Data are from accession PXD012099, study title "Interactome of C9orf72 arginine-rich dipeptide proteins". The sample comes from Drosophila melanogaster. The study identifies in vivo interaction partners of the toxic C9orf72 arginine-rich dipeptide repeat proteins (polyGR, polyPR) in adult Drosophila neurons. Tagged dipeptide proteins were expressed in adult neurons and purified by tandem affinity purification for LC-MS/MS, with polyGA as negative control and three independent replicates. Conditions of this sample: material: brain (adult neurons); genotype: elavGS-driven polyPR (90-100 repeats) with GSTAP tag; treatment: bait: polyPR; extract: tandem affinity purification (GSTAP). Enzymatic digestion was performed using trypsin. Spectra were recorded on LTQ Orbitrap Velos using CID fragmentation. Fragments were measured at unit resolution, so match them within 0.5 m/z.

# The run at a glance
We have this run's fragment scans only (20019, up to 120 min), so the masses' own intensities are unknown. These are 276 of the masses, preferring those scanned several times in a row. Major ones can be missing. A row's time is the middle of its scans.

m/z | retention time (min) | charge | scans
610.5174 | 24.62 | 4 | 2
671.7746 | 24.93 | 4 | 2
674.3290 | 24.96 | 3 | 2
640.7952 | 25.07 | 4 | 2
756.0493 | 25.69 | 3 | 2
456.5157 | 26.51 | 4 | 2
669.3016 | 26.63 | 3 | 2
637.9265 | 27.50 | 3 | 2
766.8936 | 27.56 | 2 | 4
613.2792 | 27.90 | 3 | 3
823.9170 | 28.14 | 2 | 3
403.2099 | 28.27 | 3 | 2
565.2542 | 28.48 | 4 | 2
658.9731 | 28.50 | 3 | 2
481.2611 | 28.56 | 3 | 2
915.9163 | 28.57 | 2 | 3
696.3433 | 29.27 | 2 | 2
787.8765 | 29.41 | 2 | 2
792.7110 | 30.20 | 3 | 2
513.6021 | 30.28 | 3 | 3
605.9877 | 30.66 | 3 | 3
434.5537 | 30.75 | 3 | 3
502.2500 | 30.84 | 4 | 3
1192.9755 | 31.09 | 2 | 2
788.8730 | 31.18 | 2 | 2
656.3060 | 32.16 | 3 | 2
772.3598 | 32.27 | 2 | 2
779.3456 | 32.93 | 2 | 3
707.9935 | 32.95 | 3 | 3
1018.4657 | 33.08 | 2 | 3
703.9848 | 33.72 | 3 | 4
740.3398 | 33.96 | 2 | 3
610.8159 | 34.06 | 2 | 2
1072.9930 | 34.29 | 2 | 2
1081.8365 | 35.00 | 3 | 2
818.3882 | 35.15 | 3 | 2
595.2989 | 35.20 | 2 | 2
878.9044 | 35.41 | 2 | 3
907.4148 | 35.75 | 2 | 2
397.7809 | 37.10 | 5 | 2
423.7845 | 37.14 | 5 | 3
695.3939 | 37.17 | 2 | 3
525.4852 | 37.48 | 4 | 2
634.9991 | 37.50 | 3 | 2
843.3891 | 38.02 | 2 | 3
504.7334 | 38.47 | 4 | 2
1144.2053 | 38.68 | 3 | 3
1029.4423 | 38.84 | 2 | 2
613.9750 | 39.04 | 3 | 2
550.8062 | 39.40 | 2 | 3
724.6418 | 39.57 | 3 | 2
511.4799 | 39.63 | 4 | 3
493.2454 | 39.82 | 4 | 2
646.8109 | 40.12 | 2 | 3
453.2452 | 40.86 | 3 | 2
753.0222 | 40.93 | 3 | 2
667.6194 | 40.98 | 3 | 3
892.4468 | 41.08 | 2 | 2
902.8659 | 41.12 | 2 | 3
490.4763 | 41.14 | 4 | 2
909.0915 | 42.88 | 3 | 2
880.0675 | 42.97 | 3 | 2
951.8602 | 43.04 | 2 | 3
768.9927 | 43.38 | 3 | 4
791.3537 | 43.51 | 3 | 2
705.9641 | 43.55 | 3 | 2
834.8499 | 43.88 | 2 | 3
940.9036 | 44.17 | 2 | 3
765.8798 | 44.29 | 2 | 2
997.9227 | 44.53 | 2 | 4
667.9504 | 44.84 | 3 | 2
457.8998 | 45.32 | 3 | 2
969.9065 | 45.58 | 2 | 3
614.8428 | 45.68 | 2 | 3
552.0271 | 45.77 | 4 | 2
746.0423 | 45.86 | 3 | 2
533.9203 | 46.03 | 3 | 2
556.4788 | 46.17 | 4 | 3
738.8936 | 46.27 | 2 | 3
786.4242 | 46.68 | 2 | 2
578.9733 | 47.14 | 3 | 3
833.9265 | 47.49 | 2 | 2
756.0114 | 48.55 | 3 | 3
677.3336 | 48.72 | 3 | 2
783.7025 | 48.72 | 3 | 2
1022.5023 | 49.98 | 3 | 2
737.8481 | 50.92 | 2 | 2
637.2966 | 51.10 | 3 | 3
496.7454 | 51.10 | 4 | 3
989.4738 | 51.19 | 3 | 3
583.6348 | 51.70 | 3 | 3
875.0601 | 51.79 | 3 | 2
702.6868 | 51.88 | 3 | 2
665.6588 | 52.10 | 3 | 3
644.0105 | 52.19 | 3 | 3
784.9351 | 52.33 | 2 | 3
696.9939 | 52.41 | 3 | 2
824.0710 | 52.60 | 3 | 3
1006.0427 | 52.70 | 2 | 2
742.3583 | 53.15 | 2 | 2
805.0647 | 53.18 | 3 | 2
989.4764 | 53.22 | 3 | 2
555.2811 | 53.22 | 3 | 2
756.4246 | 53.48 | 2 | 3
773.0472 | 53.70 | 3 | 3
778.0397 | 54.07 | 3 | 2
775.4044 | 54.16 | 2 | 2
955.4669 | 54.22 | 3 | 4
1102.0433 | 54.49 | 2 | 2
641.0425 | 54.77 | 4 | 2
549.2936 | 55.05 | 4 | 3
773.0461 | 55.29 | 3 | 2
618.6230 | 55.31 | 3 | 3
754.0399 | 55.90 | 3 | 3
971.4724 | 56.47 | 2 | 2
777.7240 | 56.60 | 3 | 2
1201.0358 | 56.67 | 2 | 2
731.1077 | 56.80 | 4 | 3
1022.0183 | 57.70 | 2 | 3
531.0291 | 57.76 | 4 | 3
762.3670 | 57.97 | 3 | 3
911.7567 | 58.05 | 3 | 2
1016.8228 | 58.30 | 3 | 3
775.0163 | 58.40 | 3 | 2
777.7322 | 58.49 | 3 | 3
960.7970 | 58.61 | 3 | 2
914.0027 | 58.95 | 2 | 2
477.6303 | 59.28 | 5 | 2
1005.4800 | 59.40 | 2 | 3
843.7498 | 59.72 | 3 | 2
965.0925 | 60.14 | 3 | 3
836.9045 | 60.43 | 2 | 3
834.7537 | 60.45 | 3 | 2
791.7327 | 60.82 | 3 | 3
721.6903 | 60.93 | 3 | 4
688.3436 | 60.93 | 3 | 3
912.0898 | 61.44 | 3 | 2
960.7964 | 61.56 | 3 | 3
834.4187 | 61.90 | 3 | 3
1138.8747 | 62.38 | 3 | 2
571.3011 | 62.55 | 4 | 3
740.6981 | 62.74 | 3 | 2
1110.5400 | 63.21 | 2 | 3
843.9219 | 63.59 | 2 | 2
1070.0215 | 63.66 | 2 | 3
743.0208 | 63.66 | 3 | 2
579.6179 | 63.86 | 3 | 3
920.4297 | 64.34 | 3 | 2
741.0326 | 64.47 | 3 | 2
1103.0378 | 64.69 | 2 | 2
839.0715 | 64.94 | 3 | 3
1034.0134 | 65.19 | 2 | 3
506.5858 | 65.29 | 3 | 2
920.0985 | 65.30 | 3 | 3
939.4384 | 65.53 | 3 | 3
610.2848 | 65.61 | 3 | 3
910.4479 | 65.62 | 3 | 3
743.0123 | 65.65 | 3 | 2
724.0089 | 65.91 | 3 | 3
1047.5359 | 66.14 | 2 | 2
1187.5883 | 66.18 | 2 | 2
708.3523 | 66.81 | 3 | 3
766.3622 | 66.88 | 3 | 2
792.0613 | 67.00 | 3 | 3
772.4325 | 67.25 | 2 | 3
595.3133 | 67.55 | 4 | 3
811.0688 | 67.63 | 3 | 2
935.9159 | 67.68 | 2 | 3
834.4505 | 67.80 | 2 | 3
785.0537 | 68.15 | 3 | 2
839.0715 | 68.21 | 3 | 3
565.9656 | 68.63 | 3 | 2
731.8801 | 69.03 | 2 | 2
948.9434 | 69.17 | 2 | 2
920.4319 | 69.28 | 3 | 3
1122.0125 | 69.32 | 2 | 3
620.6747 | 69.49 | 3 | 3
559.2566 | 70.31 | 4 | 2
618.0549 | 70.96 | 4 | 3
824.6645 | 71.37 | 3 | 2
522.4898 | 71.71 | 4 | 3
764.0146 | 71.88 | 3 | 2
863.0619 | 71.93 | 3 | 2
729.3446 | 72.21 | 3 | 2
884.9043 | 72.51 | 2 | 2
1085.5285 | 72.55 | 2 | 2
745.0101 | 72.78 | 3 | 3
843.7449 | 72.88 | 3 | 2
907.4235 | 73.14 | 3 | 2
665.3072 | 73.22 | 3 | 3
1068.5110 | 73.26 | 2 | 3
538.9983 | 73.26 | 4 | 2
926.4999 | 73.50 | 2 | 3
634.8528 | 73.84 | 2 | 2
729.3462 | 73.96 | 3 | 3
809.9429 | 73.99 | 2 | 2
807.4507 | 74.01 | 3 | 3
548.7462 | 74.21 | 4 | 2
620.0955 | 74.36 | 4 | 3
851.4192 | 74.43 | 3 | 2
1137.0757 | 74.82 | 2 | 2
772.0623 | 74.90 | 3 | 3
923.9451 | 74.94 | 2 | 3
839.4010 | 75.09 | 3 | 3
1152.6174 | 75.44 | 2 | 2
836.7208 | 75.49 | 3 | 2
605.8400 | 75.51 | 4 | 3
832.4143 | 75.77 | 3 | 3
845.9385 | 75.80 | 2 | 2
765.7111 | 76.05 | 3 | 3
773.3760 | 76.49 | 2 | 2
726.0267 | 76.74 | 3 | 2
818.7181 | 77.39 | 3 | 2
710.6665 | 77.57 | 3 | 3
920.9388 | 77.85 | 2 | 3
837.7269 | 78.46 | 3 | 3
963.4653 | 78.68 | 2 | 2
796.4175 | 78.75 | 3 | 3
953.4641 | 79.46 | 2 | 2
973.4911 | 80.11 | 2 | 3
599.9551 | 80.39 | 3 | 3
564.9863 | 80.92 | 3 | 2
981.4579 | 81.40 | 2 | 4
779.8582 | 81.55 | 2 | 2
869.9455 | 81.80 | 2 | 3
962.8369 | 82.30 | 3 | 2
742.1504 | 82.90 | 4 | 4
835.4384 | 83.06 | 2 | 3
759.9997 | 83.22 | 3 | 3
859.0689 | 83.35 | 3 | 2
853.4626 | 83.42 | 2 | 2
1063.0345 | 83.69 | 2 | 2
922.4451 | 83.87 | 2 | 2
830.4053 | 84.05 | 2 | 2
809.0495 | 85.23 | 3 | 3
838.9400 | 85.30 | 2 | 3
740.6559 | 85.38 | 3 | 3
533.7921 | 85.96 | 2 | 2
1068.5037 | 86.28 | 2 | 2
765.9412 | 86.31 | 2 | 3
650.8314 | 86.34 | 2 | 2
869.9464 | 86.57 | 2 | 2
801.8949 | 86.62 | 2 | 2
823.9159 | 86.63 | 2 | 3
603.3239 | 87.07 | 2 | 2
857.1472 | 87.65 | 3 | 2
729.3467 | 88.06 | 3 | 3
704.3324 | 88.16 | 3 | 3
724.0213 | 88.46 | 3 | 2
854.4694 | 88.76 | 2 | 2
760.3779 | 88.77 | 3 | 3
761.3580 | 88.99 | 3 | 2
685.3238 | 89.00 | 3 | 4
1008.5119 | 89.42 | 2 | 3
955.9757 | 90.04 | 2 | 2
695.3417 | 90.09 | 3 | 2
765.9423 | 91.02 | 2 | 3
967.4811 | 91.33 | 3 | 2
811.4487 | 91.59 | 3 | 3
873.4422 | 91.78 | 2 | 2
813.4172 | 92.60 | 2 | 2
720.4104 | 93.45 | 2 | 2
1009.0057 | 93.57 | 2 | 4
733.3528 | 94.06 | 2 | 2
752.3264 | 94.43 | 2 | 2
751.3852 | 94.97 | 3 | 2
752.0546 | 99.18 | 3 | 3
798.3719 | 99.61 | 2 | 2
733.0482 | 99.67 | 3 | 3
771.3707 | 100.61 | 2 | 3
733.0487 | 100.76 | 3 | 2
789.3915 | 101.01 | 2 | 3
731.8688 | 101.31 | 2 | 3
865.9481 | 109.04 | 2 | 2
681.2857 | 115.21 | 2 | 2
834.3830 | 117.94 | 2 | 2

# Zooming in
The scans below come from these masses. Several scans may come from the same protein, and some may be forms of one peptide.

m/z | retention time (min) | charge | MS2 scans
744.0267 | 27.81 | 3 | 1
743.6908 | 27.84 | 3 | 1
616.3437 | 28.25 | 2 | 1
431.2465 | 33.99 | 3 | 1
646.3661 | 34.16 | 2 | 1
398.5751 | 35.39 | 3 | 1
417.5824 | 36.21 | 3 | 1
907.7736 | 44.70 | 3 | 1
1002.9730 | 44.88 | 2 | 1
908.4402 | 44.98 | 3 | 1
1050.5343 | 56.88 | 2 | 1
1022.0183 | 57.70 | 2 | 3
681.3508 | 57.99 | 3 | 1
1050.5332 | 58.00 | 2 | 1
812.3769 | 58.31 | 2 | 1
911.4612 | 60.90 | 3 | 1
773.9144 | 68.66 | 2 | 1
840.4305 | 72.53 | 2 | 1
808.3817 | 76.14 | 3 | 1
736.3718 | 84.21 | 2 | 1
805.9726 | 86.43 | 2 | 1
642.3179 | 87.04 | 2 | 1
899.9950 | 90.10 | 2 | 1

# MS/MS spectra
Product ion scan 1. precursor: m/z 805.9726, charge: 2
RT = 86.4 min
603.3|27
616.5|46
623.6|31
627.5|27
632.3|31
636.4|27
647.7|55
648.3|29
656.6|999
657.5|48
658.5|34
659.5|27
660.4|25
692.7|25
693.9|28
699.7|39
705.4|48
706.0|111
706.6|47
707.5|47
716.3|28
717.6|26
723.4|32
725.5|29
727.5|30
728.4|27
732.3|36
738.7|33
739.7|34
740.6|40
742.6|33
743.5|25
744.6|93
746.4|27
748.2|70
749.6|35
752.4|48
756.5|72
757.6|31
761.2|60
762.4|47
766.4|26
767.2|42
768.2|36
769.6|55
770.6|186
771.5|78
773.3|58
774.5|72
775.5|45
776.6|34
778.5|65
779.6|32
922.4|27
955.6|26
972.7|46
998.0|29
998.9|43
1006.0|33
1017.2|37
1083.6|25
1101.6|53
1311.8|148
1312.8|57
Candidate: SLVPLEDLQGVLSLK - very strong
From: Ryanodine receptor (RyR, Q24498)
Peaks accounted for:
m/z 616.5: y6
m/z 656.6: y12++
m/z 706.0: y13++
m/z 727.5: y7-NH3
m/z 744.6: y7
m/z 972.7: y9
m/z 1101.6: y10
m/z 1311.8: y12
m/z 1312.8: y12 isotope

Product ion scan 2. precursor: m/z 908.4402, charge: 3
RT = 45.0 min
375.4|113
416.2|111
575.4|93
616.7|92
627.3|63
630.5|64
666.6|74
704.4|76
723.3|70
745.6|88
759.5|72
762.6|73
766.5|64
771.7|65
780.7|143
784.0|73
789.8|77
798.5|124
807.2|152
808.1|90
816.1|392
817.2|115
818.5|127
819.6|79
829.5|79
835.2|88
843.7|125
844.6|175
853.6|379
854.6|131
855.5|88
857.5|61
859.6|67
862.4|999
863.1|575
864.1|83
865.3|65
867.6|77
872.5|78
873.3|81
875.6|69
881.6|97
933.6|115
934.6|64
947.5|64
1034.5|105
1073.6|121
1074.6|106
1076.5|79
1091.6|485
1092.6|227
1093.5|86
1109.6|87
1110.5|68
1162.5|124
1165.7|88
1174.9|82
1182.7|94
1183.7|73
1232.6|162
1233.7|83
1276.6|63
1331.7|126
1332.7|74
Candidate: LSDGTSRTEEGVVNNAGTDNESISIR as its M+2 isotope - very strong
From: Adult cuticle protein 65Aa (Acp65Aa, P91941)
Peaks accounted for:
m/z 375.4: y3
m/z 575.4: y5
m/z 666.6: b13++
m/z 704.4: y6
m/z 723.3: b14++
m/z 745.6: y14++
m/z 780.7: b15++
m/z 784.0: y22+++
m/z 816.1: b16++
m/z 818.5: y7 or b8
m/z 844.6: b17++
m/z 933.6: y8
m/z 934.6: y8 isotope
m/z 947.5: b9
m/z 1034.5: y9
m/z 1073.6: y10-H2O
m/z 1076.5: b10
m/z 1091.6: y10
m/z 1092.6: y10 isotope
m/z 1162.5: y11
m/z 1174.9: y22++
m/z 1232.6: b12
m/z 1233.7: b12 isotope
m/z 1276.6: y12
m/z 1331.7: b13
m/z 1332.7: b13 isotope

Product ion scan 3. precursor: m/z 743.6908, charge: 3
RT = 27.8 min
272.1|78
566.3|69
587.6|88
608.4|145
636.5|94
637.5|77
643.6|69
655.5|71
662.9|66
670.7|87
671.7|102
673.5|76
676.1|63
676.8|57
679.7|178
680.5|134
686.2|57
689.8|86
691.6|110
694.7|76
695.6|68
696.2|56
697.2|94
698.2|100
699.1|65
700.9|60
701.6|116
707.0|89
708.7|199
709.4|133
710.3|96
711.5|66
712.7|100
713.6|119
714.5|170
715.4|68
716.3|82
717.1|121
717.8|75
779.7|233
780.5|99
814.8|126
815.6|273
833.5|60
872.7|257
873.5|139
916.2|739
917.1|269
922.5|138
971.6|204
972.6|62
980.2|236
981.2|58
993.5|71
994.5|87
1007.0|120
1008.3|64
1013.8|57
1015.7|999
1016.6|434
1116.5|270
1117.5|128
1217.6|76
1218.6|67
Candidate: AQAQSDAPTQSEVAEGAPSKEK - strong
From: Ryanodine receptor (RyR, Q24498)
Peaks accounted for:
m/z 716.3: y7
m/z 779.7: y15++
m/z 814.8: y16++
m/z 872.7: y17++
m/z 916.2: y18++
m/z 980.2: y19++
m/z 1015.7: y20++ or y10

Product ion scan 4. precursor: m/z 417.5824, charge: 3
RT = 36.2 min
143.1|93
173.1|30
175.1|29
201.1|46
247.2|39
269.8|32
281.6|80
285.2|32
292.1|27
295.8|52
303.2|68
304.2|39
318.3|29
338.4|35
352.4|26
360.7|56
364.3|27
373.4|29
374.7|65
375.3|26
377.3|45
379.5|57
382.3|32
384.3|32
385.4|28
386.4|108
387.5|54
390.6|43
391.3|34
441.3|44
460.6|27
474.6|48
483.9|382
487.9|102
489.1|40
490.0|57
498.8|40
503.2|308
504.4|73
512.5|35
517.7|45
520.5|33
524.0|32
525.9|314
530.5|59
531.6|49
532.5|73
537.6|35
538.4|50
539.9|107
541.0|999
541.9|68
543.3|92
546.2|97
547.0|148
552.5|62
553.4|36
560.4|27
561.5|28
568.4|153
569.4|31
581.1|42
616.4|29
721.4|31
Candidate: (cam)-INRPPLSLQR - moderate
From: Large ribosomal subunit protein eL18 (RpL18, Q9VS34), if the peptide is right
Peaks accounted for:
m/z 143.1: a1 or b2++
m/z 175.1: y1
m/z 303.2: y2
m/z 441.3: b3
m/z 483.9: y8++
m/z 503.2: y4
m/z 504.4: y4 isotope
m/z 538.4: b4
m/z 541.0: y9++
m/z 616.4: y5

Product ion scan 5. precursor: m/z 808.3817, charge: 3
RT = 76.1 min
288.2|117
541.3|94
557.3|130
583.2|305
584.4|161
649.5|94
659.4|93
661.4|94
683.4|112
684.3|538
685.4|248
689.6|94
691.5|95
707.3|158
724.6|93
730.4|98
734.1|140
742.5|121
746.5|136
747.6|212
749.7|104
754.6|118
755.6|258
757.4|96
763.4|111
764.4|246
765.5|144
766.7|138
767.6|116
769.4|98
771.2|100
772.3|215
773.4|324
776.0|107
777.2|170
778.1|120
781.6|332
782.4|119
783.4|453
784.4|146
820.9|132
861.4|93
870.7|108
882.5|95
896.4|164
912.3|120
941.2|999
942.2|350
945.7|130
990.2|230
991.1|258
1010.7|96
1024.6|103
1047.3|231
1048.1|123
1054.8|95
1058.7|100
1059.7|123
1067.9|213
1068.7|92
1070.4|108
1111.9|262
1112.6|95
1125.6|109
Candidate: EGEETDSKPDPLTQLVTTFC(cam)R - strong
From: Ryanodine receptor (RyR, Q24498)
Peaks accounted for:
m/z 583.2: y4
m/z 661.4: b6
m/z 684.3: y5
m/z 685.4: y5 isotope
m/z 764.4: b14++
m/z 783.4: y6
m/z 784.4: y6 isotope
m/z 820.9: b15++
m/z 870.7: b16++
m/z 896.4: y7
m/z 990.2: y17++
m/z 1024.6: y8
m/z 1054.8: y18++
m/z 1125.6: y9

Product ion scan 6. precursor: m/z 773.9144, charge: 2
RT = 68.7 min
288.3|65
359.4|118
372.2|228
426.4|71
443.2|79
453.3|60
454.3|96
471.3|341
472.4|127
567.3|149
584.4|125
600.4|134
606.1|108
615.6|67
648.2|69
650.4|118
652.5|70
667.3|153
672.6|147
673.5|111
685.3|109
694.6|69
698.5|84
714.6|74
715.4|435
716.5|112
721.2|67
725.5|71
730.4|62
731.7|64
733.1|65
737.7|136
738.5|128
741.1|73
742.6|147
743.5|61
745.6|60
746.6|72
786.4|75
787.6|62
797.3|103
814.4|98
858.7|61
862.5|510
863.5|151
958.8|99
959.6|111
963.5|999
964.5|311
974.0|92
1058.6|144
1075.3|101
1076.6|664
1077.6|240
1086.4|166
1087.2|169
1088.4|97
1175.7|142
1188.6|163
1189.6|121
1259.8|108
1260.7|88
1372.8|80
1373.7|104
Candidate: AGGE(cam)VLTFDQLALR - weak or (cam)-AGGEVLTFDQLALR - very weak
From: Large ribosomal subunit protein eL18 (RpL18, Q9VS34), if the peptide is right
Peaks accounted for (top candidate):
m/z 288.3: y2
m/z 359.4: y3
m/z 372.2: b4
m/z 443.2: a5
m/z 453.3: b5-H2O
m/z 454.3: y4-H2O or b5-NH3
m/z 471.3: b5
m/z 472.4: y4
m/z 567.3: b6-NH3
m/z 584.4: b6
m/z 600.4: y5
m/z 685.3: b7
m/z 698.5: y6-NH3
m/z 715.4: y6
m/z 716.5: y6 isotope
m/z 814.4: b8-H2O
m/z 862.5: y7
m/z 863.5: y7 isotope
m/z 963.5: y8
m/z 964.5: y8 isotope
m/z 1058.6: y9-H2O
m/z 1076.6: y9
m/z 1077.6: y9 isotope
m/z 1175.7: y10
m/z 1188.6: b11
m/z 1189.6: b11 isotope
m/z 1259.8: b12
m/z 1260.7: b12 isotope
m/z 1372.8: b13

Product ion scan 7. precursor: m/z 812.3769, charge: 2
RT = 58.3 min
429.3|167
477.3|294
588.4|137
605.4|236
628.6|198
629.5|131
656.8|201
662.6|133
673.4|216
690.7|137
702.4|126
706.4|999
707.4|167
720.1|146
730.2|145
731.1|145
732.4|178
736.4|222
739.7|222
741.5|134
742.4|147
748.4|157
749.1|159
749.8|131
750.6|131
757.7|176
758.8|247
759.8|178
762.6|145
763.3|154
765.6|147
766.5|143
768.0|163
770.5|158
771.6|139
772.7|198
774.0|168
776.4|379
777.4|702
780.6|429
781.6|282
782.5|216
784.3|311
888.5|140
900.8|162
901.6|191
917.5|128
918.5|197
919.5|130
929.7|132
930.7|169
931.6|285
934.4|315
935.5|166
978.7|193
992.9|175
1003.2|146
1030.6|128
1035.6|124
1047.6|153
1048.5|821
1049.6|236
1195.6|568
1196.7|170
Candidate: ADELFNEVTQDASGK - very strong
From: Ryanodine receptor (RyR, Q24498)
Peaks accounted for:
m/z 429.3: b4
m/z 477.3: y5
m/z 605.4: y6
m/z 673.4: b6-NH3
m/z 706.4: y7
m/z 707.4: y7 isotope
m/z 777.4: y14++
m/z 917.5: y9-NH3
m/z 918.5: b8
m/z 919.5: b8 isotope
m/z 934.4: y9
m/z 935.5: y9 isotope
m/z 1048.5: y10
m/z 1049.6: y10 isotope
m/z 1195.6: y11
m/z 1196.7: y11 isotope

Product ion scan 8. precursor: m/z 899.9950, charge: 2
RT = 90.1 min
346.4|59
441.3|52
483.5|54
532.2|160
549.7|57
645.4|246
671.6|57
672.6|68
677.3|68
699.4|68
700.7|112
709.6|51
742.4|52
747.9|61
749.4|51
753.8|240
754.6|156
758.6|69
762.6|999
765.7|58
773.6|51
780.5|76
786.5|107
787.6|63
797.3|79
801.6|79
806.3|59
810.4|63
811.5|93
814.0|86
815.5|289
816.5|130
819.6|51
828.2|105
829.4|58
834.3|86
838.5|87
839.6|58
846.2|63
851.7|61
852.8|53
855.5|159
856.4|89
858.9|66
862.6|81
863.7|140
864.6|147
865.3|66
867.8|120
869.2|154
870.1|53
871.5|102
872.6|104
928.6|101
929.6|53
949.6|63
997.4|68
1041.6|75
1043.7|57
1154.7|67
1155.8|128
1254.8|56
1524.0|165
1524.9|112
Candidate: (cam)-FAPATVNLLGLLADNGR - moderate
From: ATP synthase subunit O, mitochondrial (ATPsynO, Q24439), if the peptide is right
Peaks accounted for:
m/z 532.2: y5
m/z 645.4: y6
m/z 762.6: y15++
m/z 815.5: y8
m/z 816.5: y8 isotope
m/z 871.5: b8
m/z 928.6: y9
m/z 929.6: y9 isotope
m/z 1154.7: b11
m/z 1155.8: y11
m/z 1254.8: y12
m/z 1524.0: y15
m/z 1524.9: y15 isotope

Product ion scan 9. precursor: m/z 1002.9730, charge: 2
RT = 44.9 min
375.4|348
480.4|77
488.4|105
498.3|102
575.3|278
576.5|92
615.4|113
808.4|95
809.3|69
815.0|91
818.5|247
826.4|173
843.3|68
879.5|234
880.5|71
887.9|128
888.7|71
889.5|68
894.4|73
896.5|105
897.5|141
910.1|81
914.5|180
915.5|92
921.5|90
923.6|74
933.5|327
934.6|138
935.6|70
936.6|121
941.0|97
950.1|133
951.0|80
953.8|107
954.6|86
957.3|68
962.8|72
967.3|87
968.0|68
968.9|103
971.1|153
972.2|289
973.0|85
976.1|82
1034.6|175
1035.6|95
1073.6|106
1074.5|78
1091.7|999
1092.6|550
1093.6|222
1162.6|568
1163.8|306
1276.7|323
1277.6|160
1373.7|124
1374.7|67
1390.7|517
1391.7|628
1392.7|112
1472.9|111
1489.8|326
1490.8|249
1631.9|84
Candidate: TEEGVVNNAGTDNESISIR - very strong
From: Adult cuticle protein 65Aa (Acp65Aa, P91941)
Peaks accounted for:
m/z 375.4: y3
m/z 488.4: y4
m/z 498.3: b5-H2O
m/z 575.3: y5
m/z 576.5: y5 isotope
m/z 615.4: b6
m/z 818.5: y7
m/z 826.4: b8-NH3
m/z 843.3: b8
m/z 887.9: y17++
m/z 896.5: b9-H2O
m/z 897.5: b9-NH3
m/z 914.5: b9
m/z 933.5: y8
m/z 934.6: y8 isotope
m/z 1034.6: y9
m/z 1035.6: y9 isotope
m/z 1073.6: y10-H2O
m/z 1091.7: y10
m/z 1092.6: y10 isotope
m/z 1162.6: y11
m/z 1163.8: y11 isotope
m/z 1276.7: y12
m/z 1277.6: y12 isotope
m/z 1373.7: y13-NH3
m/z 1374.7: y13-NH3 isotope
m/z 1390.7: y13
m/z 1472.9: y14-NH3
m/z 1489.8: y14
m/z 1490.8: y14 isotope

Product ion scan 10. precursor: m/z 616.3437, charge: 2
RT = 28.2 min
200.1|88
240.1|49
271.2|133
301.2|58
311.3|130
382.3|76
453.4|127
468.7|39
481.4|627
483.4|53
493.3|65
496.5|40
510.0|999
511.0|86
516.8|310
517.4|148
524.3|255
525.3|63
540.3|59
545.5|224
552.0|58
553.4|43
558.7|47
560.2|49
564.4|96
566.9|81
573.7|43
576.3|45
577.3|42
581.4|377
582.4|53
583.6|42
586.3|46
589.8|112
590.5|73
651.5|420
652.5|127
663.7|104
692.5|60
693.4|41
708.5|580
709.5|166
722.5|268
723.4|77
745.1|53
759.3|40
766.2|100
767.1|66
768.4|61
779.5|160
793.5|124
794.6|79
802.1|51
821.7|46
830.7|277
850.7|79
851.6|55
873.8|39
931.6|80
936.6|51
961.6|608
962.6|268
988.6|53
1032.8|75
Candidate: (cam)-AAAPAAAPAPAAPK - strong
From: Dihydrolipoyllysine-residue succinyltransferase component of 2-oxoglutarate dehydrogenase complex, mitochondrial (Dlst, Q9VGQ1)
Peaks accounted for:
m/z 200.1: b2
m/z 271.2: b3
m/z 481.4: y11++
m/z 483.4: y5
m/z 516.8: y12++
m/z 581.4: b7
m/z 582.4: b7 isotope
m/z 651.5: y7
m/z 652.5: y7 isotope
m/z 722.5: y8
m/z 723.4: y8 isotope
m/z 793.5: y9
m/z 794.6: y9 isotope
m/z 961.6: y11
m/z 962.6: y11 isotope
m/z 988.6: b12

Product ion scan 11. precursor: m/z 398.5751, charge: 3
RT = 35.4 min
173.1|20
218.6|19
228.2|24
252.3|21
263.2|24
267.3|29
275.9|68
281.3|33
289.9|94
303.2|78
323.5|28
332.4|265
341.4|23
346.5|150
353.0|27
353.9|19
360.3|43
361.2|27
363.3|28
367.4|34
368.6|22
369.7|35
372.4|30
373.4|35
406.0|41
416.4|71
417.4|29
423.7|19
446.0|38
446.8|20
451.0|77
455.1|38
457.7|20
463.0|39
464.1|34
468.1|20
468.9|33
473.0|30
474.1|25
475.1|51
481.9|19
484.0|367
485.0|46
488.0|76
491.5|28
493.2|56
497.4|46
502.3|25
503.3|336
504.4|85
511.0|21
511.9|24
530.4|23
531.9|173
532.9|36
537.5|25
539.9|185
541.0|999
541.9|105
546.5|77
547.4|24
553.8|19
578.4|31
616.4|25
Candidate: INRPPLSLQR - very strong
From: Large ribosomal subunit protein eL18 (RpL18, Q9VS34)
Peaks accounted for:
m/z 228.2: b2
m/z 289.9: b5++
m/z 303.2: y2
m/z 346.5: b6++
m/z 484.0: y8++
m/z 503.3: y4
m/z 504.4: y4 isotope
m/z 531.9: y9-H2O++
m/z 541.0: y9++
m/z 578.4: b5
m/z 616.4: y5

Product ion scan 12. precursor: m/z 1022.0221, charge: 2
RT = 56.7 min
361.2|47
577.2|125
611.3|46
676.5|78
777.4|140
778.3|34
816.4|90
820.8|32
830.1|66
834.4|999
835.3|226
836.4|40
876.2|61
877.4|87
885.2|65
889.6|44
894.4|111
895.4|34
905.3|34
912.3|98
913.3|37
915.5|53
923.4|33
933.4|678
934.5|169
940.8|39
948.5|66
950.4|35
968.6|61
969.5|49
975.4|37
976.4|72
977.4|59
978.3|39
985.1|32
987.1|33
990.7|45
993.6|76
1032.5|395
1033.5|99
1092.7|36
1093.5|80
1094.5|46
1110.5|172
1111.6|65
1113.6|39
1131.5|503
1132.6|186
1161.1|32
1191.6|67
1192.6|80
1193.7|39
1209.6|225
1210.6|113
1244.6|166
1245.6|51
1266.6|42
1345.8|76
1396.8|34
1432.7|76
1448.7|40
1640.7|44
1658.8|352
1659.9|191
Candidate: AANQPESTIVVVGTVTDDAR - very strong
From: Large ribosomal subunit protein eL18 (RpL18, Q9VS34)
Peaks accounted for:
m/z 361.2: y3
m/z 577.2: y5
m/z 611.3: b6
m/z 777.4: y7
m/z 778.3: y7 isotope
m/z 816.4: y8-H2O
m/z 830.1: y16++
m/z 834.4: y8
m/z 835.3: y8 isotope
m/z 894.4: b9-H2O
m/z 912.3: b9
m/z 913.3: b9 isotope
m/z 933.4: y9
m/z 934.5: y9 isotope
m/z 1032.5: y10
m/z 1033.5: y10 isotope
m/z 1092.7: b11-H2O
m/z 1093.5: b11-NH3
m/z 1094.5: b11-NH3 isotope
m/z 1110.5: b11
m/z 1111.6: b11 isotope
m/z 1113.6: y11-H2O
m/z 1131.5: y11
m/z 1132.6: y11 isotope
m/z 1191.6: b12-H2O
m/z 1192.6: b12-NH3
m/z 1193.7: b12-NH3 isotope
m/z 1209.6: b12
m/z 1210.6: b12 isotope
m/z 1244.6: y12
m/z 1245.6: y12 isotope
m/z 1266.6: b13
m/z 1345.8: y13
m/z 1432.7: y14
m/z 1448.7: b15-H2O
m/z 1640.7: y16-H2O
m/z 1658.8: y16
m/z 1659.9: y16 isotope

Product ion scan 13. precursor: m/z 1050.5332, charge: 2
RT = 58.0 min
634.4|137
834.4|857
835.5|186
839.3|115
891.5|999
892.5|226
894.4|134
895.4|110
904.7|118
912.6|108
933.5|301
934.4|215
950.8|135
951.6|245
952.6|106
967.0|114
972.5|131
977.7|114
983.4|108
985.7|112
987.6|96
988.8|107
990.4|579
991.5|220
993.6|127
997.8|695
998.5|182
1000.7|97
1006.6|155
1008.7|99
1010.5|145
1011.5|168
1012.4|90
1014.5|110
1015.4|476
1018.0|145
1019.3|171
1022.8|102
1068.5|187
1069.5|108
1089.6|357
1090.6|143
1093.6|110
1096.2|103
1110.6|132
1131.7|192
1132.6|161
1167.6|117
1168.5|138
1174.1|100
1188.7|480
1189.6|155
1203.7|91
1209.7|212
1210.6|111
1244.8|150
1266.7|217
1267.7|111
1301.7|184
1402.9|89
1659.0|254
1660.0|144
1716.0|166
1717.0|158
Candidate: AANQPESTIVVVGTVTDD(cam)AR - very weak or AANQPESTIVVVGTVTD(cam)DAR - very weak
From: Large ribosomal subunit protein eL18 (RpL18, Q9VS34), if the peptide is right
Peaks accounted for (top candidate):
m/z 634.4: y5
m/z 834.4: y7
m/z 835.5: y7 isotope
m/z 891.5: y8
m/z 892.5: y8 isotope
m/z 894.4: b9-H2O
m/z 912.6: b9
m/z 972.5: y9-H2O
m/z 990.4: y9
m/z 991.5: y9 isotope
m/z 1011.5: b10
m/z 1012.4: b10 isotope
m/z 1015.4: y19++
m/z 1089.6: y10
m/z 1090.6: y10 isotope
m/z 1093.6: b11-NH3
m/z 1110.6: b11
m/z 1188.7: y11
m/z 1189.6: y11 isotope
m/z 1209.7: b12
m/z 1210.6: b12 isotope
m/z 1266.7: b13
m/z 1267.7: b13 isotope
m/z 1301.7: y12
m/z 1402.9: y13
m/z 1716.0: y16
m/z 1717.0: y16 isotope

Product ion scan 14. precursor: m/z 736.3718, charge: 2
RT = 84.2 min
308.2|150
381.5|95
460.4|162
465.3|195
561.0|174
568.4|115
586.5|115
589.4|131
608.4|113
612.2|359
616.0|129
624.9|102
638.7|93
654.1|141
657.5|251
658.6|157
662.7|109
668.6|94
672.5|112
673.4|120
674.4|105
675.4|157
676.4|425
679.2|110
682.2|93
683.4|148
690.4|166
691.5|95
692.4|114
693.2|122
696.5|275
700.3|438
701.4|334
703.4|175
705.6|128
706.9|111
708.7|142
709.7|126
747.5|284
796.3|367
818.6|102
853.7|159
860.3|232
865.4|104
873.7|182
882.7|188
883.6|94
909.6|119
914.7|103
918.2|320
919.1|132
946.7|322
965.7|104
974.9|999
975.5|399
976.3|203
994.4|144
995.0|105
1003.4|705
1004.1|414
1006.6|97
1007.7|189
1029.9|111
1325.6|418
Candidate: (fo)-SYDAFLASESLIK - strong
From: Large ribosomal subunit protein uL1 (RpL10Ab, Q9VTP4)
Peaks accounted for:
m/z 460.4: y4
m/z 465.3: b4
m/z 589.4: y5
m/z 612.2: b5
m/z 676.4: y6
m/z 747.5: y7
m/z 796.3: b7
m/z 865.4: b8-H2O
m/z 994.4: b9-H2O
m/z 1007.7: y9
m/z 1325.6: b12

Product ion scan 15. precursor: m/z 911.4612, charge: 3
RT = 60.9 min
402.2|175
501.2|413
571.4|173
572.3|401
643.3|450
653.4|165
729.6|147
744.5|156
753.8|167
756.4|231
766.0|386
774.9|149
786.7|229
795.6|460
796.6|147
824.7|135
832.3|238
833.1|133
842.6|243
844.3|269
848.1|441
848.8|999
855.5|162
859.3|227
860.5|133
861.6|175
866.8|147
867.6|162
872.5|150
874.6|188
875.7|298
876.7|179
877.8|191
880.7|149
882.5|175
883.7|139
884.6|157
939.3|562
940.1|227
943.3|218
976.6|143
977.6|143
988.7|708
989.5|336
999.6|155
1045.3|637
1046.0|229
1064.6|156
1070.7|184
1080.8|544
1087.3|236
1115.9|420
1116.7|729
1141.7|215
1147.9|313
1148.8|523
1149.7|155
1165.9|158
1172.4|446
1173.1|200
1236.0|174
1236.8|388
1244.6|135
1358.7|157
Candidate: FASEPKGEPTSLSEEPKGPGFGLQAGL as its M+2 isotope - strong
From: GH08937p (ND-24, Q7JYN2)
Peaks accounted for:
m/z 501.2: y5
m/z 571.4: y12++
m/z 643.3: b6-NH3
m/z 795.6: b15++
m/z 824.7: b24+++
m/z 844.3: y17++ or b16++
m/z 943.3: b9 or y19++
m/z 1087.3: b21++
m/z 1115.9: b22++
m/z 1141.7: y12
m/z 1148.8: y23++
m/z 1172.4: b23++
m/z 1236.0: b24++
m/z 1244.6: b12

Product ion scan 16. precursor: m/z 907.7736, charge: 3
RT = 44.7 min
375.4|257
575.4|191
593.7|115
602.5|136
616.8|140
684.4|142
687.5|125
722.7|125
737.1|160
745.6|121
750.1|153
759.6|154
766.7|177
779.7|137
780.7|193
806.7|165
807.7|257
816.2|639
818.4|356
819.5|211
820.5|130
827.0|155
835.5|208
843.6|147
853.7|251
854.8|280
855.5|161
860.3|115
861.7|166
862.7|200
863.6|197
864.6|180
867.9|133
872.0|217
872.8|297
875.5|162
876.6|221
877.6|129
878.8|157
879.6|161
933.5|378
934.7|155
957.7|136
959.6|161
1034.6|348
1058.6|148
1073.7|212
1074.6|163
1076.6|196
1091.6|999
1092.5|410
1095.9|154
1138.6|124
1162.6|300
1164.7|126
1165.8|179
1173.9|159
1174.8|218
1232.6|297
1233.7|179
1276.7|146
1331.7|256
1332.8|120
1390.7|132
Compared with scan 9, the neutral mass is about 716.37 Da heavier. The peaks in common include that scan's y3, y5, y8, y9, y10, y11, y12 and y13. Moved by the same mass: scan 9's b6 to 1331.7 (b13 here).
Candidate: LSDGTSRTEEGVVNNAGTDNESISIR - strong
From: Adult cuticle protein 65Aa (Acp65Aa, P91941)
Peaks accounted for:
m/z 375.4: y3
m/z 575.4: y5
m/z 745.6: y14++
m/z 780.7: b15++
m/z 816.2: b16++
m/z 818.4: y7 or b8
m/z 933.5: y8
m/z 934.7: y8 isotope
m/z 1034.6: y9
m/z 1058.6: b10-H2O
m/z 1076.6: b10
m/z 1091.6: y10
m/z 1092.5: y10 isotope
m/z 1162.6: y11
m/z 1232.6: b12
m/z 1233.7: b12 isotope
m/z 1276.7: y12
m/z 1331.7: b13
m/z 1332.8: b13 isotope
m/z 1390.7: y13

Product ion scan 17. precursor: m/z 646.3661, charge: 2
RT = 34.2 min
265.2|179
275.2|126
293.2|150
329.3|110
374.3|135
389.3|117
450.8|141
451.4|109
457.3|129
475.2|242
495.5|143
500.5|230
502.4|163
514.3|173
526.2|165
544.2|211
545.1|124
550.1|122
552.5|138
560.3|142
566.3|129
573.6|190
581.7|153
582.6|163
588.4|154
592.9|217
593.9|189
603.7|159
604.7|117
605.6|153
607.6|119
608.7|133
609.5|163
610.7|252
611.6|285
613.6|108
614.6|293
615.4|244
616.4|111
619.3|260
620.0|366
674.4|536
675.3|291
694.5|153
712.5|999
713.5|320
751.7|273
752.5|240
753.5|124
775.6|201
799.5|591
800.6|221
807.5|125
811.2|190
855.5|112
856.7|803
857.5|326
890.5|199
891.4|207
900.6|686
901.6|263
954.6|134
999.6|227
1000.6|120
Candidate: EYVTSPIINKK - very strong
From: ATP synthase subunit O, mitochondrial (ATPsynO, Q24439)
Peaks accounted for:
m/z 265.2: a2
m/z 275.2: y2
m/z 293.2: b2
m/z 374.3: b3-H2O
m/z 389.3: y3
m/z 450.8: y8++
m/z 475.2: b4-H2O
m/z 500.5: y9++
m/z 502.4: y4
m/z 615.4: y5
m/z 616.4: y5 isotope
m/z 712.5: y6
m/z 713.5: y6 isotope
m/z 799.5: y7
m/z 800.6: y7 isotope
m/z 900.6: y8
m/z 901.6: y8 isotope
m/z 999.6: y9

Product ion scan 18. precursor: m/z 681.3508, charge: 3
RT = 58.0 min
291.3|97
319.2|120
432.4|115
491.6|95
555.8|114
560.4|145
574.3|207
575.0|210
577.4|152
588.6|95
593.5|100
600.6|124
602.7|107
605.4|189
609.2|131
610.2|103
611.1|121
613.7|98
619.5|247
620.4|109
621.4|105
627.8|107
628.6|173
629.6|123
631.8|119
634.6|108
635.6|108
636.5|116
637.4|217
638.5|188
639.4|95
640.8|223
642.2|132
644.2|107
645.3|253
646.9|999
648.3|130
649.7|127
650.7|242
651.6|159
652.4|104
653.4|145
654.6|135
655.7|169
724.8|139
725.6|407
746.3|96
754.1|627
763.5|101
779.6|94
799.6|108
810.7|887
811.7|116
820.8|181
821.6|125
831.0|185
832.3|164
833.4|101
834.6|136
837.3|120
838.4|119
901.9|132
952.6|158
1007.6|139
Candidate: no reliable match

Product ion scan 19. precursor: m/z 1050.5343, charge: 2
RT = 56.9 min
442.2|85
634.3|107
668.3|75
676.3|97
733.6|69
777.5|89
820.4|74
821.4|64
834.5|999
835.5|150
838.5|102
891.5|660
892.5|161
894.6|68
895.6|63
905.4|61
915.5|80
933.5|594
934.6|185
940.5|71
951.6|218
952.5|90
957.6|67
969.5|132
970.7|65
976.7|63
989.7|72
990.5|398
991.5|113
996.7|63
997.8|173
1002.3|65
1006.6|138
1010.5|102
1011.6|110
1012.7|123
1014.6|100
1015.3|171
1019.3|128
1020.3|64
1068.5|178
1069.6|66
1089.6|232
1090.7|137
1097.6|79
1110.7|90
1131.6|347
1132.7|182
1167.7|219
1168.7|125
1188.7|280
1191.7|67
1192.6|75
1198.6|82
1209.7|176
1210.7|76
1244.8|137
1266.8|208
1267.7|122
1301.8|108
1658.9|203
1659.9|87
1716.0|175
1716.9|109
Candidate: (cam)-AANQPESTIVVVGTVTDDAR - very weak
From: Large ribosomal subunit protein eL18 (RpL18, Q9VS34), if the peptide is right
Peaks accounted for:
m/z 442.2: b4
m/z 668.3: b6
m/z 676.3: y6
m/z 777.5: y7
m/z 834.5: y8
m/z 835.5: y8 isotope
m/z 838.5: b8-H2O
m/z 915.5: y9-H2O
m/z 933.5: y9
m/z 934.6: y9 isotope
m/z 969.5: b9
m/z 970.7: b9 isotope
m/z 1014.6: y10-H2O
m/z 1068.5: b10
m/z 1069.6: b10 isotope
m/z 1131.6: y11
m/z 1132.7: y11 isotope
m/z 1167.7: b11
m/z 1168.7: b11 isotope
m/z 1244.8: y12
m/z 1266.8: b12
m/z 1267.7: b12 isotope
m/z 1658.9: y16
m/z 1659.9: y16 isotope

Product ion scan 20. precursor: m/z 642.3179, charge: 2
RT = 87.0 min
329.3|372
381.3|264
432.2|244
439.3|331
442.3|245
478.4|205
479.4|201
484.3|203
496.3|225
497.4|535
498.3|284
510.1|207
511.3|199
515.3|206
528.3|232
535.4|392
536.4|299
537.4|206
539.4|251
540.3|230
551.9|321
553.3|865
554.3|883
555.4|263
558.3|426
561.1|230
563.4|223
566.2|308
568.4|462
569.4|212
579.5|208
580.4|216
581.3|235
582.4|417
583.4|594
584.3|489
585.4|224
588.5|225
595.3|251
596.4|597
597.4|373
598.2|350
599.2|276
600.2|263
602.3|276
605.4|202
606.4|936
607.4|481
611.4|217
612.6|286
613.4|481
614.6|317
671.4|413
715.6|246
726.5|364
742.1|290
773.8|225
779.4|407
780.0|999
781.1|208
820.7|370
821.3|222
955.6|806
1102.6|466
Candidate: DLQNSLGNIFY - very strong
From: RH52661p (Bbd, Q8IGD1)
Peaks accounted for:
m/z 329.3: a3 or y2
m/z 442.3: y3
m/z 558.3: b5
m/z 613.4: y5
m/z 671.4: b6
m/z 726.5: y6
m/z 955.6: b9
m/z 1102.6: b10

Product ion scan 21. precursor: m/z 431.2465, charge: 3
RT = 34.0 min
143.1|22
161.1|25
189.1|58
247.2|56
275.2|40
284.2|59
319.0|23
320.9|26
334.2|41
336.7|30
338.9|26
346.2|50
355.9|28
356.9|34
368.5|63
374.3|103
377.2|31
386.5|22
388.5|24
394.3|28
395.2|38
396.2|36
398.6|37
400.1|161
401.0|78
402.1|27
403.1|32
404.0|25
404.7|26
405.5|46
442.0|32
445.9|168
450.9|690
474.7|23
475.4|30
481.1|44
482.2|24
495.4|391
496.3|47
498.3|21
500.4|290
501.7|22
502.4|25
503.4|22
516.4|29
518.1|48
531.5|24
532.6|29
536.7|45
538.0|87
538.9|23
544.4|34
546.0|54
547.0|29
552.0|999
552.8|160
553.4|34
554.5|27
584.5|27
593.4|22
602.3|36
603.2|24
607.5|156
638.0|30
Candidate: EYVTSPIINKK - very strong
From: ATP synthase subunit O, mitochondrial (ATPsynO, Q24439)
Peaks accounted for:
m/z 374.3: b3-H2O
m/z 400.1: y7++
m/z 450.9: y8++
m/z 500.4: y9++ or b9-H2O++

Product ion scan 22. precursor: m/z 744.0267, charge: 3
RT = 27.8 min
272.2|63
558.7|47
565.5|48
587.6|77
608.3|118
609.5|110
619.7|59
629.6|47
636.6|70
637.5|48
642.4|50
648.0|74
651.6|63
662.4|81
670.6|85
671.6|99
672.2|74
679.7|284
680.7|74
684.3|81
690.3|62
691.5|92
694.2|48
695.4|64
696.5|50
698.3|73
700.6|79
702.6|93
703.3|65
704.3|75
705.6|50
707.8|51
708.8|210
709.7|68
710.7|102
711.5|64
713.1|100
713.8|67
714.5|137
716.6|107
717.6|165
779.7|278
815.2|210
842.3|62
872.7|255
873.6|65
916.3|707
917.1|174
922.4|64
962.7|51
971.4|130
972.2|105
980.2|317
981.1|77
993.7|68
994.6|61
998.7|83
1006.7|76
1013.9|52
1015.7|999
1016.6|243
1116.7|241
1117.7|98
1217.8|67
Candidate: AQAQSDAPTQSEVAEGAPSKEK as its M+1 isotope - strong
From: Ryanodine receptor (RyR, Q24498)
Peaks accounted for:
m/z 671.6: y13-H2O++ or y20-H2O+++
m/z 716.6: y7
m/z 779.7: y15++
m/z 815.2: y16++
m/z 872.7: y17++
m/z 916.3: y18++
m/z 980.2: y19++
m/z 998.7: b10 or y10-NH3
m/z 1015.7: y10 or y20++

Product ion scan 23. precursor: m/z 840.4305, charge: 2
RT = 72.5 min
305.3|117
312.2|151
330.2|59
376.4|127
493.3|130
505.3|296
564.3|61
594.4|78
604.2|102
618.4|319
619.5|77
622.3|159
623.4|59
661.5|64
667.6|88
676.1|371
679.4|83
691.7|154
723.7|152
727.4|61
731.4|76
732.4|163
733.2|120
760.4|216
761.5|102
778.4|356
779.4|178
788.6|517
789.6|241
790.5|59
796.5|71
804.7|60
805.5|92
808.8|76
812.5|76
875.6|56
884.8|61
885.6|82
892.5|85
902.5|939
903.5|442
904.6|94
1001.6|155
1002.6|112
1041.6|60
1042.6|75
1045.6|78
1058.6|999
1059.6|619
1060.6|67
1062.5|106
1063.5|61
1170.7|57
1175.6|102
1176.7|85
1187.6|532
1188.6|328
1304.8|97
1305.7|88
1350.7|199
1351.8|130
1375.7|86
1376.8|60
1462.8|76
Candidate: DTLYEGVNGLLEASAK - very strong
From: Large ribosomal subunit protein uL1 (RpL10Ab, Q9VTP4)
Peaks accounted for:
m/z 305.3: y3
m/z 312.2: b3-H2O
m/z 330.2: b3
m/z 376.4: y4
m/z 493.3: b4
m/z 505.3: y5
m/z 604.2: b5-H2O
m/z 618.4: y6
m/z 619.5: y6 isotope
m/z 622.3: b5
m/z 623.4: b5 isotope
m/z 661.5: b6-H2O
m/z 676.1: y13++
m/z 679.4: b6
m/z 731.4: y7
m/z 732.4: y14++
m/z 760.4: b7-H2O
m/z 761.5: b7-H2O isotope
m/z 778.4: b7
m/z 779.4: b7 isotope
m/z 788.6: y8
m/z 789.6: y8 isotope
m/z 885.6: y9-NH3
m/z 892.5: b8
m/z 902.5: y9
m/z 903.5: y9 isotope
m/z 1001.6: y10
m/z 1002.6: y10 isotope
m/z 1041.6: y11-NH3
m/z 1045.6: b10-NH3
m/z 1058.6: y11
m/z 1059.6: y11 isotope
m/z 1062.5: b10
m/z 1063.5: b10 isotope
m/z 1170.7: y12-NH3
m/z 1175.6: b11
m/z 1176.7: b11 isotope
m/z 1187.6: y12
m/z 1188.6: y12 isotope
m/z 1304.8: b12
m/z 1305.7: b12 isotope
m/z 1350.7: y13
m/z 1351.8: y13 isotope
m/z 1375.7: b13
m/z 1376.8: b13 isotope
m/z 1462.8: b14

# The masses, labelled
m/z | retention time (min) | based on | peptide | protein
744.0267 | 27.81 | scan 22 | AQAQSDAPTQSEVAEGAPSKEK as its M+1 isotope | RyR
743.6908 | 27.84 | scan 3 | AQAQSDAPTQSEVAEGAPSKEK | RyR
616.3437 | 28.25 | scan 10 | (cam)-AAAPAAAPAPAAPK | Dlst
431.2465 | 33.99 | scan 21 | EYVTSPIINKK | ATPsynO
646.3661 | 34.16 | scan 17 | EYVTSPIINKK | ATPsynO
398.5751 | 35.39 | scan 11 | INRPPLSLQR | RpL18
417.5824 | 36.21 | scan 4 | (cam)-INRPPLSLQR (uncertain) | RpL18, if the peptide is right
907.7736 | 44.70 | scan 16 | LSDGTSRTEEGVVNNAGTDNESISIR | Acp65Aa
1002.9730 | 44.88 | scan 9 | TEEGVVNNAGTDNESISIR | Acp65Aa
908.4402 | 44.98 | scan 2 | LSDGTSRTEEGVVNNAGTDNESISIR as its M+2 isotope | Acp65Aa
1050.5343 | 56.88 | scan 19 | (cam)-AANQPESTIVVVGTVTDDAR (only a guess) | RpL18, if the peptide is right
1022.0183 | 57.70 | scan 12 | AANQPESTIVVVGTVTDDAR | RpL18
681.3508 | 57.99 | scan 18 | unknown | -
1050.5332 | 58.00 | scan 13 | AANQPESTIVVVGTVTDD(cam)AR (only a guess) | RpL18, if the peptide is right
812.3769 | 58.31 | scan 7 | ADELFNEVTQDASGK | RyR
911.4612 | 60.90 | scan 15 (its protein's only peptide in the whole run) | FASEPKGEPTSLSEEPKGPGFGLQAGL as its M+2 isotope | ND-24 (rests on one peptide)
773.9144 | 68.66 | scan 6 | AGGE(cam)VLTFDQLALR (only a guess) | RpL18, if the peptide is right
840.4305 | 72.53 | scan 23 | DTLYEGVNGLLEASAK | RpL10Ab
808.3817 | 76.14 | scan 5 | EGEETDSKPDPLTQLVTTFC(cam)R | RyR
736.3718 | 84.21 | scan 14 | (fo)-SYDAFLASESLIK | RpL10Ab
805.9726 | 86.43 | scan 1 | SLVPLEDLQGVLSLK | RyR
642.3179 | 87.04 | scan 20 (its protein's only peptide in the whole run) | DLQNSLGNIFY | Bbd (rests on one peptide)
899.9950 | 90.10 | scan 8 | (cam)-FAPATVNLLGLLADNGR (uncertain) | ATPsynO, if the peptide is right

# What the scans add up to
- Scans 1, 3, 5, 7 and 22: 4 peptides of Ryanodine receptor (RyR, Q24498). These scans cover residues 1596-1610, 2286-2307, 2553-2567 and 3818-3838 of its 5127 residues.
- Scans 2, 9 and 16: 2 peptides of Adult cuticle protein 65Aa (Acp65Aa, P91941). These scans cover residues 47-72 of its 105 residues.
- Scans 11 and 12: 2 peptides of Large ribosomal subunit protein eL18 (RpL18, Q9VS34). These scans cover residues 56-65 and 72-91 of its 188 residues. Scans 4, 6, 13 and 19 may belong here too.
- Scans 14 and 23: 2 peptides of Large ribosomal subunit protein uL1 (RpL10Ab, Q9VTP4). These scans cover residues 8-23 and 106-118 of its 217 residues.